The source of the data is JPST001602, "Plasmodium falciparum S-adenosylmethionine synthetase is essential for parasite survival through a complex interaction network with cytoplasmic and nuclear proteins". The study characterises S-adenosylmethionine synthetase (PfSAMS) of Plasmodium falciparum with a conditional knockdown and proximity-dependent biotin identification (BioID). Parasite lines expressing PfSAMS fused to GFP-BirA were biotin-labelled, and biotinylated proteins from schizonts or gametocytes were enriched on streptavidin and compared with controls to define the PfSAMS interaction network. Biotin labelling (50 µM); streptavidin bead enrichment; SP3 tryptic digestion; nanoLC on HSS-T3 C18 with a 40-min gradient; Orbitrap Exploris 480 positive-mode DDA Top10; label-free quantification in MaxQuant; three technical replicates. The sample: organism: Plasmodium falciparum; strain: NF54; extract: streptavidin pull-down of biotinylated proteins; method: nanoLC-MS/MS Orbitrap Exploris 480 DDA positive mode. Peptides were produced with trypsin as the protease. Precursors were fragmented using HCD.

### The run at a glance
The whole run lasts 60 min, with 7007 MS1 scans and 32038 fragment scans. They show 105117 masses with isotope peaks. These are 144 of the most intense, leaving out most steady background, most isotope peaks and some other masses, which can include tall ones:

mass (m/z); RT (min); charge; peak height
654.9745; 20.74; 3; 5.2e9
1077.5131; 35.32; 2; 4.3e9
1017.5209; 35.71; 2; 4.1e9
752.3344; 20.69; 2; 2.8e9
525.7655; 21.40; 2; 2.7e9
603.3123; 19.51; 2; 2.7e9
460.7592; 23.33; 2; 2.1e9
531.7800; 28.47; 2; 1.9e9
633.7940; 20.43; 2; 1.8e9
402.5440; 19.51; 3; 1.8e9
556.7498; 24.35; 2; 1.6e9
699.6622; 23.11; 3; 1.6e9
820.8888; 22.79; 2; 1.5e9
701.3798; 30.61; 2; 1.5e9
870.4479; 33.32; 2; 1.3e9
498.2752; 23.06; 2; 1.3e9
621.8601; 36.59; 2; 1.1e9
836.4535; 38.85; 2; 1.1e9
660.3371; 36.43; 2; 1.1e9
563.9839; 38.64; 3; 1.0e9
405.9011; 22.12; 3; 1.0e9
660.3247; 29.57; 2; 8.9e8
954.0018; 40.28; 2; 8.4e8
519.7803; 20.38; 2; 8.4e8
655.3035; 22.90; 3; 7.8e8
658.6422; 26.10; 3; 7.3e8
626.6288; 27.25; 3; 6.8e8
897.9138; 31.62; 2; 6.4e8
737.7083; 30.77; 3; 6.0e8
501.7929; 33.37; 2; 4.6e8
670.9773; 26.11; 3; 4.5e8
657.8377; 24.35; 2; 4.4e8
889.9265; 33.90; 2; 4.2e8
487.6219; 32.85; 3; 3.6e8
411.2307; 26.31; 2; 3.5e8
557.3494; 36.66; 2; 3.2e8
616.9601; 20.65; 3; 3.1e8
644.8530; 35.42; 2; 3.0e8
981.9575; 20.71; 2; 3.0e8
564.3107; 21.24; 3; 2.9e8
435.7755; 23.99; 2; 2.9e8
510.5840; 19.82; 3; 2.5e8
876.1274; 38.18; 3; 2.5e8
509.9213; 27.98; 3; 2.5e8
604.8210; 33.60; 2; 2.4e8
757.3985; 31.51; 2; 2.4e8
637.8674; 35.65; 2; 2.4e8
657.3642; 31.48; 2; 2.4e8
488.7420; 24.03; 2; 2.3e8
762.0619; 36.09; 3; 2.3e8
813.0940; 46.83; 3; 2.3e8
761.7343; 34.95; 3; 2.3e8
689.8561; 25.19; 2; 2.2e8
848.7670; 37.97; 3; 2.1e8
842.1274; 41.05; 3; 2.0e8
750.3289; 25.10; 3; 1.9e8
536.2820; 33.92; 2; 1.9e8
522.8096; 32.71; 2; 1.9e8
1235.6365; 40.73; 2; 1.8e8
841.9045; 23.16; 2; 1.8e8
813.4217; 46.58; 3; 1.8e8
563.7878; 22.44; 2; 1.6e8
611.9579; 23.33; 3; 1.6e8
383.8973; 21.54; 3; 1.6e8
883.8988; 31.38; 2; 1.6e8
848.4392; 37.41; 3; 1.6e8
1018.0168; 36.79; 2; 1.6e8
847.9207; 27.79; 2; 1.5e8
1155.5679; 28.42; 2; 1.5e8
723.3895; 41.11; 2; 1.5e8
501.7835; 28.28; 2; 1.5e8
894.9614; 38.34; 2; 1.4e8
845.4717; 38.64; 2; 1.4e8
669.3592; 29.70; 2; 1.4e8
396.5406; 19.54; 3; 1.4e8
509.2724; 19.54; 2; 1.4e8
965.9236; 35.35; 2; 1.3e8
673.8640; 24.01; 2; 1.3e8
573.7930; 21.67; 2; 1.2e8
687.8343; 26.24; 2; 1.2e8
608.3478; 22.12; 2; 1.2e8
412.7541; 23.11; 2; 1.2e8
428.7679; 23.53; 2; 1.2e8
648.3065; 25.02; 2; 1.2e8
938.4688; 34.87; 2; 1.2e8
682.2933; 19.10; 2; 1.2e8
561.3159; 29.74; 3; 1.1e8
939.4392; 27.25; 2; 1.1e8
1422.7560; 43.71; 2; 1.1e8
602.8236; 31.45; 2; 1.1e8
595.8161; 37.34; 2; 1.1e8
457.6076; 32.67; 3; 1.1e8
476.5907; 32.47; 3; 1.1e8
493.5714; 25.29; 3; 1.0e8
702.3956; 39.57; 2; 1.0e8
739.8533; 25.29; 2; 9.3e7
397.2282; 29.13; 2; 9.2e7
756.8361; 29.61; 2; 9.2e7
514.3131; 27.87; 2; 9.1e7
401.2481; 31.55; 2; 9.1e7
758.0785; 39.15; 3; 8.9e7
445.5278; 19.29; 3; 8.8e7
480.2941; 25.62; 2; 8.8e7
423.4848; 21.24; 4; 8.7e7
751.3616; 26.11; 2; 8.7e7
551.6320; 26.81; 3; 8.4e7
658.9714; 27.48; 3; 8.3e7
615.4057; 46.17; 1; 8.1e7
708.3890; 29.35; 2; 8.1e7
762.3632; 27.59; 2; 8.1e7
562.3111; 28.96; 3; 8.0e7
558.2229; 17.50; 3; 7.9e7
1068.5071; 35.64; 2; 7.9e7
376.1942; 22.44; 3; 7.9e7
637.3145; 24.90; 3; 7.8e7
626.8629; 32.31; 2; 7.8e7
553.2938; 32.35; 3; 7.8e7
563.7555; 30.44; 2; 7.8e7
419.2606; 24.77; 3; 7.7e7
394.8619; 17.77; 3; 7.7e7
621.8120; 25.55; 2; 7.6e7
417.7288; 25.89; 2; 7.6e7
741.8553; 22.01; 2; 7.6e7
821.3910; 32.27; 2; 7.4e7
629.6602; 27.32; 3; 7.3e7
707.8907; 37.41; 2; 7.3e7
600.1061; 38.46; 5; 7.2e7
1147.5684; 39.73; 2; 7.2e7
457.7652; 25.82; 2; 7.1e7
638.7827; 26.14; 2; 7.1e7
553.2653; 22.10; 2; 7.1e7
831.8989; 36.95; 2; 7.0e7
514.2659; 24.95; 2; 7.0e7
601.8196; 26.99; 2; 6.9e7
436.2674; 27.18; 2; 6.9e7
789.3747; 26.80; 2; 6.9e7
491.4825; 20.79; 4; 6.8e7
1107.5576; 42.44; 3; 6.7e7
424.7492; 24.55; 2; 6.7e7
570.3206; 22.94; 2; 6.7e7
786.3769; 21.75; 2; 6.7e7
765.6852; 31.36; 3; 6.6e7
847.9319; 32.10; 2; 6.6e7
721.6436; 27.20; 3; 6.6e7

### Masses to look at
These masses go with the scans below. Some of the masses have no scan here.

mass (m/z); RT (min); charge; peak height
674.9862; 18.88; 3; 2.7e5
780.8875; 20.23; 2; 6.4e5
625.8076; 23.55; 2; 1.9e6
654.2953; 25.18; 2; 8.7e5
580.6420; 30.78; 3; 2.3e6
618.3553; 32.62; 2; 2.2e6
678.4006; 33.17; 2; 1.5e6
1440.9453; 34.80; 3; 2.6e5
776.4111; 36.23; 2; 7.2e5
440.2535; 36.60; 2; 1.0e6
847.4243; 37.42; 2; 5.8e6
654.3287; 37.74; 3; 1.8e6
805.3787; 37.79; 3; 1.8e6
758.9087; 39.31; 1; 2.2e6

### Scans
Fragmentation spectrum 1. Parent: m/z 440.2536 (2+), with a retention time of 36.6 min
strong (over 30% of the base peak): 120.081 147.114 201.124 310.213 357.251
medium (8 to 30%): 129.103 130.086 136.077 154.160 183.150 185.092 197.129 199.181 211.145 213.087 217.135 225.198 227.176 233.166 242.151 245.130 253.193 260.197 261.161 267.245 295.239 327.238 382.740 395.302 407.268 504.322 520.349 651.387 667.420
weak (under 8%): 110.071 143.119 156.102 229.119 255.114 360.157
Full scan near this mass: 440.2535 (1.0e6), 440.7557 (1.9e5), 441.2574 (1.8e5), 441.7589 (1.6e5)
Putative peptide: DPFIFLK
Match probability: 0.95
Other possibilities: none close
Interpreted peaks: 120.081 -> immonium F, 147.114 -> y(1), 185.092 -> a(2), 129.103 -> y(1)-H2O, 407.268 -> y(3), 130.086 -> y(1)-NH3, 520.349 -> y(4), 667.420 -> y(5), 260.197 -> y(2), 382.740 -> y(6)++, 213.087 -> b(2), 360.157 -> b(3)

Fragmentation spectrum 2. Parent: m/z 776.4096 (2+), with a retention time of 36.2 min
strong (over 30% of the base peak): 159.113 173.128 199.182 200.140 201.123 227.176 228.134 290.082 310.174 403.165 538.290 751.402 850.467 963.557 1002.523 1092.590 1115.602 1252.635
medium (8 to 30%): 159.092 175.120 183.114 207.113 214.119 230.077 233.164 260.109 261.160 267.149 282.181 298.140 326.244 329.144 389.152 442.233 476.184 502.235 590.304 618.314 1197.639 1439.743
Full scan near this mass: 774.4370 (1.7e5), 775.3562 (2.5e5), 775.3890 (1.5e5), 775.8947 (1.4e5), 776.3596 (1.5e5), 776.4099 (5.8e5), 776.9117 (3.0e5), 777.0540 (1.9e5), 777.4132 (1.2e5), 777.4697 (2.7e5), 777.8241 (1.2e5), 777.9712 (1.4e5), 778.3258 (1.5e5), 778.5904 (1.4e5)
Putative peptide: ISVC(+57.02)EIVNVDIYK
Match probability: 0.99
Other possibilities: none close
Interpreted peaks: 850.467 -> y(7), 201.123 -> b(2), 963.557 -> y(8), 1252.635 -> y(10), 290.082 -> internal-C(+57.02)E, 173.128 -> a(2), 1092.590 -> y(9), 751.402 -> y(6), 538.290 -> y(4), 310.174 -> y(2), 403.165 -> internal-C(+57.02)EI, 183.114 -> b(2)-H2O, 282.181 -> b(3)-H2O, 502.235 -> internal-VC(+57.02)EI, 214.119 -> internal-VN, 476.184 -> internal-SVC(+57.02)E, 260.109 -> internal-VC(+57.02), 389.152 -> internal-VC(+57.02)E, 442.233 -> internal-NVDI, 618.314 -> y(10)-NH3++, 329.144 -> internal-NVD

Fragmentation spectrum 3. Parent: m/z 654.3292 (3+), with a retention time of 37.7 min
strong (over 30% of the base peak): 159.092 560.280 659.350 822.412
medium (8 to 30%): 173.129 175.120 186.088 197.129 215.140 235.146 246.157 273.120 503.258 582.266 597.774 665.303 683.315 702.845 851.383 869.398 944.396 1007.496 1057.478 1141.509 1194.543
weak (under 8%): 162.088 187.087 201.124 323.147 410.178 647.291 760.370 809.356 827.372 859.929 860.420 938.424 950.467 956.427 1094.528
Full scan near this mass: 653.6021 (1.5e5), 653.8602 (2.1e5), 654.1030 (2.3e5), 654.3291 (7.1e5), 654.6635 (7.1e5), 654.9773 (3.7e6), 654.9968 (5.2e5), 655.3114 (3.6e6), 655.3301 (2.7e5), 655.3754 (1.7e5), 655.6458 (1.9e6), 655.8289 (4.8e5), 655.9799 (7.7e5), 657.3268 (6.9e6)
Putative peptide: EISLNPLHIDMTQMYR
Match probability: 0.90
Other possibilities: none close
Interpreted peaks: 215.140 -> a(2), 944.396 -> y(7), 1057.478 -> y(8), 1194.543 -> y(9), 702.845 -> y(11)++, 597.774 -> y(9)++, 175.120 -> y(1), 859.929 -> y(14)++
Looks chimeric with: NAHSATTWSGQYVGGAEAR, charge 3, m/z 654.98; its peaks: 186.088 -> b(2), 246.157 -> y(2), 323.147 -> b(3), 410.178 -> b(4), 503.258 -> y(5), 560.280 -> y(6), 582.266 -> b(6), 659.350 -> y(7), 683.315 -> b(7), 822.412 -> y(8), 869.398 -> b(8), 950.467 -> y(9), 956.427 -> b(9), 1007.496 -> y(10), 1094.528 -> y(11), 1141.509 -> b(11)

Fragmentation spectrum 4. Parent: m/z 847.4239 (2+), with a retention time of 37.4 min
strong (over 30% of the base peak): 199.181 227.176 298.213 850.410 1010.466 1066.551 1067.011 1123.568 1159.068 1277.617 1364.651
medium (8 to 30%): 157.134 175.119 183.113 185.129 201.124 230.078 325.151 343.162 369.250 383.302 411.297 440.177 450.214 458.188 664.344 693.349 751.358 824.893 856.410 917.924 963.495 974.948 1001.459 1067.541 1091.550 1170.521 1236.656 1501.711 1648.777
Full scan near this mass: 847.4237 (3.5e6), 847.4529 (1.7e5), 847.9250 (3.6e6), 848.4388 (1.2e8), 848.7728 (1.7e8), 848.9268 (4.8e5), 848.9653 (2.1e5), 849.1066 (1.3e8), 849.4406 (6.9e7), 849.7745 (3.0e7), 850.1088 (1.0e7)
Putative peptide: EVNDLGPIYGFQWR
Match probability: 0.99
Other possibilities: none close
Interpreted peaks: 1123.568 -> y(9), 1066.551 -> y(8), 1501.711 -> b(13)-H2O, 856.410 -> y(6), 693.349 -> y(5), 440.177 -> b(4)-H2O, 201.124 -> a(2), 1236.656 -> y(10), 175.119 -> y(1), 325.151 -> b(3)-H2O, 458.188 -> b(4), 343.162 -> b(3)

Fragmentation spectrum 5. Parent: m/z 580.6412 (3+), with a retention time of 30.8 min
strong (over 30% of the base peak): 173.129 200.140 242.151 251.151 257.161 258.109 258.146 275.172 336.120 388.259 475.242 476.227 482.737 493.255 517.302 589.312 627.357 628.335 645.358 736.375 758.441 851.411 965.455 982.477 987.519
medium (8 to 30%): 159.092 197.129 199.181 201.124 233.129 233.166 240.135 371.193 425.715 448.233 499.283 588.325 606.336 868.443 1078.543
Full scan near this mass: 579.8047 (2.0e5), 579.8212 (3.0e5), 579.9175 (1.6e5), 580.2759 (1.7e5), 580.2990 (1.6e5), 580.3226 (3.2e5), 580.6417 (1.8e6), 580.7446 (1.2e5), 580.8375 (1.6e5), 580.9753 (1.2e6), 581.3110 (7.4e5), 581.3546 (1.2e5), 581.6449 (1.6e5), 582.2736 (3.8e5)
Putative peptide: QNIHLFDNLQEIQK
Match probability: 0.99
Other possibilities: none close
Interpreted peaks: 476.227 -> b(4)-NH3, 965.455 -> b(8)-NH3, 645.358 -> y(5), 628.335 -> y(5)-NH3, 589.312 -> b(5)-NH3, 517.302 -> y(4), 258.146 -> y(2)-NH3, 275.172 -> y(2), 851.411 -> b(7)-NH3, 475.242 -> b(4)-H2O, 388.259 -> y(3), 736.375 -> b(6)-NH3, 257.161 -> y(2)-H2O, 982.477 -> b(8), 758.441 -> y(6), 242.151 -> internal-LQ, 987.519 -> y(8), 493.255 -> b(4), 627.357 -> y(5)-H2O, 251.151 -> internal-IH, 258.109 -> internal-QE, 482.737 -> b(8)-H2O++, 425.715 -> b(7)-H2O++, 588.325 -> b(5)-H2O, 868.443 -> b(7), 606.336 -> b(5), 499.283 -> y(4)-H2O, 371.193 -> internal-LQE, 1078.543 -> b(9)-NH3

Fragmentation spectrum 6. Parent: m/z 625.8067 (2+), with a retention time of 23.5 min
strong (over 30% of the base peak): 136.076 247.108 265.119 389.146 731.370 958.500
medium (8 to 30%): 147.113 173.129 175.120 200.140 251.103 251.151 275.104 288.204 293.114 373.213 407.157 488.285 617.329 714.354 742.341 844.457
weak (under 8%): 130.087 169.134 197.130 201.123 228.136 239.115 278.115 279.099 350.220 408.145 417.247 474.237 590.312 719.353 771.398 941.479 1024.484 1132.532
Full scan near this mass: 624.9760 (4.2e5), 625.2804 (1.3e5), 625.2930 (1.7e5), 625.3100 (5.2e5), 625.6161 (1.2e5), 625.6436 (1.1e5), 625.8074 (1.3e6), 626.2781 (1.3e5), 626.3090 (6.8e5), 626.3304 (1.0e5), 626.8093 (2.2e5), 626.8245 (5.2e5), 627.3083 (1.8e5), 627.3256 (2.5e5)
Putative peptide: EYNINEAELR
Match probability: 0.99
Other possibilities: none close
Interpreted peaks: 136.076 -> immonium Y, 731.370 -> y(6), 265.119 -> a(2), 958.500 -> y(8), 389.146 -> b(3)-H2O, 844.457 -> y(7), 617.329 -> y(5), 488.285 -> y(4), 200.140 -> internal-NI-CO, 288.204 -> y(2), 275.104 -> b(2)-H2O, 175.120 -> y(1), 293.114 -> b(2), 407.157 -> b(3), 228.136 -> internal-NI, 417.247 -> y(3), 941.479 -> y(8)-NH3, 278.115 -> internal-YN

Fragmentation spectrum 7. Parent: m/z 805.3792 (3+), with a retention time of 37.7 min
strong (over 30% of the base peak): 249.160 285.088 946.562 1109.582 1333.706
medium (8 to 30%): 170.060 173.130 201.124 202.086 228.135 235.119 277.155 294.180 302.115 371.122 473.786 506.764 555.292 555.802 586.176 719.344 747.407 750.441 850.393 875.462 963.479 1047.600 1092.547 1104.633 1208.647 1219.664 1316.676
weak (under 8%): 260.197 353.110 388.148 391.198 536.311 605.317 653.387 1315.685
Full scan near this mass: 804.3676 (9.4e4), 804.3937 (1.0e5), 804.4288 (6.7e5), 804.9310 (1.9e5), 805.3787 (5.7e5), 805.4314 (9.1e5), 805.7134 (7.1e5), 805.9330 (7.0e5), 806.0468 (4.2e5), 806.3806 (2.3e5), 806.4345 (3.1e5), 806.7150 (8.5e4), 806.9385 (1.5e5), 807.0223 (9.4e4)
Putative peptide: WDEGDFDNNLVPHQLENMIK
Match probability: 0.90
Other possibilities: none close
Interpreted peaks: 1109.582 -> y(9), 555.292 -> y(9)++, 302.115 -> b(2), 1208.647 -> y(10), 747.407 -> y(6), 875.462 -> y(7), 1092.547 -> y(9)-NH3, 506.764 -> y(8)++, 719.344 -> internal-PHQLEN, 260.197 -> y(2)

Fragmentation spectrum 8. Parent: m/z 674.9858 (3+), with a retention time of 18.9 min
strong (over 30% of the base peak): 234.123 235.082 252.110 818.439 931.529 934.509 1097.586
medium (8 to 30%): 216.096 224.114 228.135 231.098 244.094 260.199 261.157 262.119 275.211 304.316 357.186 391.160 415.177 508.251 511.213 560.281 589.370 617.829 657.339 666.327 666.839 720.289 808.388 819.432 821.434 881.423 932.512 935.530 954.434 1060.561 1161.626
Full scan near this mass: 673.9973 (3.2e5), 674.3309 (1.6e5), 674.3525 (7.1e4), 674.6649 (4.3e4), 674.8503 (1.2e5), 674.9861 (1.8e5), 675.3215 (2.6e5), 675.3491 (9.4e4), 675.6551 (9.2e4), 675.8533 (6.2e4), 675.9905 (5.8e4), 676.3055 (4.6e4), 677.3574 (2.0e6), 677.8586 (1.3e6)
Putative peptide: NFEENNNTELNDSNIKK
Match probability: 0.99
Other possibilities: none close
Interpreted peaks: 234.123 -> a(2), 818.439 -> y(7), 931.529 -> y(8), 1060.561 -> y(9), 1161.626 -> y(10), 881.423 -> y(15)++, 262.119 -> b(2), 391.160 -> b(3), 589.370 -> y(5), 808.388 -> y(14)-NH3++, 275.211 -> y(2)

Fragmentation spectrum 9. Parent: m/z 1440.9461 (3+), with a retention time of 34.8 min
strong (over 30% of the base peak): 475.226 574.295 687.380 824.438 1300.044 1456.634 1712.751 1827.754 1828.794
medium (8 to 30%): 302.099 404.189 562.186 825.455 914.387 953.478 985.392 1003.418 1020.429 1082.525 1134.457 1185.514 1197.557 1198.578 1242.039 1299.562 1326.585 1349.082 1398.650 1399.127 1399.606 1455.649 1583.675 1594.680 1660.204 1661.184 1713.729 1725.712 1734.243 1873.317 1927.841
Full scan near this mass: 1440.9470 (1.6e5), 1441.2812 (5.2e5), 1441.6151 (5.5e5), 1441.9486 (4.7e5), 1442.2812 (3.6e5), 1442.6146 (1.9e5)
Putative peptide: YLN(+0.98)GEYNFMNYDVVDNANEQVDEQEEDEEHLVANDR
Match probability: 0.80
Other possibilities: YLNGEYN(+0.98)FMNYDVVDNANEQVDEQEEDEEHLVANDR (0.05)
Interpreted peaks (first sequence): 475.226 -> y(4), 574.295 -> y(5), 1827.754 -> y(15), 824.438 -> y(7), 687.380 -> y(6), 1712.751 -> y(14), 1082.525 -> y(9), 404.189 -> y(3), 1299.562 -> y(22)++, 1455.649 -> y(12), 1197.557 -> y(10), 914.387 -> y(15)++, 1349.082 -> y(23)++, 302.099 -> internal-N(+0.98)GE, 1326.585 -> y(11), 1242.039 -> y(21)++, 1594.680 -> y(27)++, 953.478 -> y(8), 1660.204 -> y(28)++, 985.392 -> b(8)-NH3

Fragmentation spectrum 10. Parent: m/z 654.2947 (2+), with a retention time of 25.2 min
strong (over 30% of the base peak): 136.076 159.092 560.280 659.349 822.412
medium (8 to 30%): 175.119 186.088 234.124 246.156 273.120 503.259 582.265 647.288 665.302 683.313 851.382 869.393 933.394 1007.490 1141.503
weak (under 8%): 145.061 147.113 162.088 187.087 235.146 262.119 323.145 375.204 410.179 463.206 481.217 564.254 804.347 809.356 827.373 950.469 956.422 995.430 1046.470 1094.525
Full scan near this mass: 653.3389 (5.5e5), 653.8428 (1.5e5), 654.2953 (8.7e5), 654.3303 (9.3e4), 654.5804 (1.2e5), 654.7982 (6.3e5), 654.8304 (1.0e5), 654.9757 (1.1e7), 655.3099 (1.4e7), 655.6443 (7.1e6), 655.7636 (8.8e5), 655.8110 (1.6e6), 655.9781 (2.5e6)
Putative peptide: NFIEYDESYK
Match probability: 0.90
Other possibilities: none close
Interpreted peaks: 136.076 -> immonium Y, 234.124 -> a(2), 933.394 -> y(7), 1046.470 -> y(8), 262.119 -> b(2), 804.347 -> y(6), 147.113 -> y(1), 375.204 -> b(3)
Looks chimeric with: NAHSATTWSGQYVGGAEAR, charge 3, m/z 654.98; its peaks: 175.119 -> y(1), 186.088 -> b(2), 246.156 -> y(2), 323.145 -> b(3), 410.179 -> b(4), 481.217 -> b(5), 503.259 -> y(5), 560.280 -> y(6), 582.265 -> b(6), 659.349 -> y(7), 683.313 -> b(7), 822.412 -> y(8), 869.393 -> b(8), 950.469 -> y(9), 956.422 -> b(9), 1007.490 -> y(10), 1094.525 -> y(11), 1141.503 -> b(11)

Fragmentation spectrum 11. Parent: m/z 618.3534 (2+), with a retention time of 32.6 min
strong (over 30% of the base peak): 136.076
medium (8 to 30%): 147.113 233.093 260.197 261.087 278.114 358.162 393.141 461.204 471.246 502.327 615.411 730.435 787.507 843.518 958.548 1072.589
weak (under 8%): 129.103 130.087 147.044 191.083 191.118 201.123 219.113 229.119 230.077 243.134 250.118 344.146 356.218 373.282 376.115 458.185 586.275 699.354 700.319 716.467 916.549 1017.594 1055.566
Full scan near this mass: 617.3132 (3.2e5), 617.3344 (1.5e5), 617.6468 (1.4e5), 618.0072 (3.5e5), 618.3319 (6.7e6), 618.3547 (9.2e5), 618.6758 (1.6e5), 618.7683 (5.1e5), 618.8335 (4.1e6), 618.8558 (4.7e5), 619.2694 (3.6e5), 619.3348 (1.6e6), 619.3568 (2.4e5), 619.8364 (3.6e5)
Putative peptide: FATEATITILR
Match probability: 0.90
Other possibilities: none close
Interpreted peaks: 615.411 -> y(5), 502.327 -> y(4), 787.507 -> y(7), 1017.594 -> y(9), 716.467 -> y(6), 191.118 -> a(2), 219.113 -> b(2), 916.549 -> y(8)
Looks chimeric with: YNDLDIEIIK, charge 2, m/z 618.33; its peaks: 147.113 -> y(1), 260.197 -> y(2), 278.114 -> b(2), 373.282 -> y(3), 393.141 -> b(3), 730.435 -> y(6), 843.518 -> y(7), 958.548 -> y(8), 1072.589 -> y(9)

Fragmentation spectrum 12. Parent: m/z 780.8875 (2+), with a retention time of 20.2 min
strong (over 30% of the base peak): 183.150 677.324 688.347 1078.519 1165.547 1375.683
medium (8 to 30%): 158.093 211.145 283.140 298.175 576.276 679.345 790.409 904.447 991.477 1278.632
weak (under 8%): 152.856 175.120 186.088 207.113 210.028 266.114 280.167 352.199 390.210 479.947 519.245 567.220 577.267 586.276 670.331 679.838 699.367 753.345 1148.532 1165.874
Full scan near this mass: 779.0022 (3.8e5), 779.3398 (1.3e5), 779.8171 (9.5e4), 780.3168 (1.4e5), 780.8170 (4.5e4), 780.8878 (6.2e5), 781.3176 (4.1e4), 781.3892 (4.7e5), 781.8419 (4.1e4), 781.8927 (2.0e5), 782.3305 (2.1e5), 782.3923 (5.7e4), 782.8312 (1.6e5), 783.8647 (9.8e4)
Putative peptide: NAPISSSNLTGENTR
Match probability: 0.99
Other possibilities: none close
Interpreted peaks: 1165.547 -> y(11), 183.150 -> internal-PI-CO, 688.347 -> y(13)++, 1078.519 -> y(10), 677.324 -> y(6), 1375.683 -> y(13), 283.140 -> b(3), 158.093 -> a(2), 211.145 -> internal-PI, 576.276 -> y(5), 991.477 -> y(9), 1278.632 -> y(12), 790.409 -> y(7), 298.175 -> internal-PIS, 904.447 -> y(8), 679.345 -> y(13)-H2O++, 390.210 -> y(3), 679.838 -> y(13)-NH3++, 1148.532 -> y(11)-NH3, 186.088 -> b(2), 266.114 -> b(3)-NH3, 280.167 -> internal-PIS-H2O, 753.345 -> b(8)-H2O, 175.120 -> y(1)

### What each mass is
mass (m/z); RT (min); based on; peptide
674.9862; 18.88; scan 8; NFEENNNTELNDSNIKK
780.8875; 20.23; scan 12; NAPISSSNLTGENTR
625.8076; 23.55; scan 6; EYNINEAELR
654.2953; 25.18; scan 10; NFIEYDESYK
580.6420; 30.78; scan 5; QNIHLFDNLQEIQK
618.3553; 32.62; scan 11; FATEATITILR
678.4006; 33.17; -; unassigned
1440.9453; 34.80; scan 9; YLN(+0.98)GEYNFMNYDVVDNANEQVDEQEEDEEHLVANDR (uncertain)
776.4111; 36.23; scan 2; ISVC(+57.02)EIVNVDIYK
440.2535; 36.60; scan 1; DPFIFLK
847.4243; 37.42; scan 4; EVNDLGPIYGFQWR
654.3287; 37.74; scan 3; EISLNPLHIDMTQMYR
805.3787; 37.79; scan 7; WDEGDFDNNLVPHQLENMIK
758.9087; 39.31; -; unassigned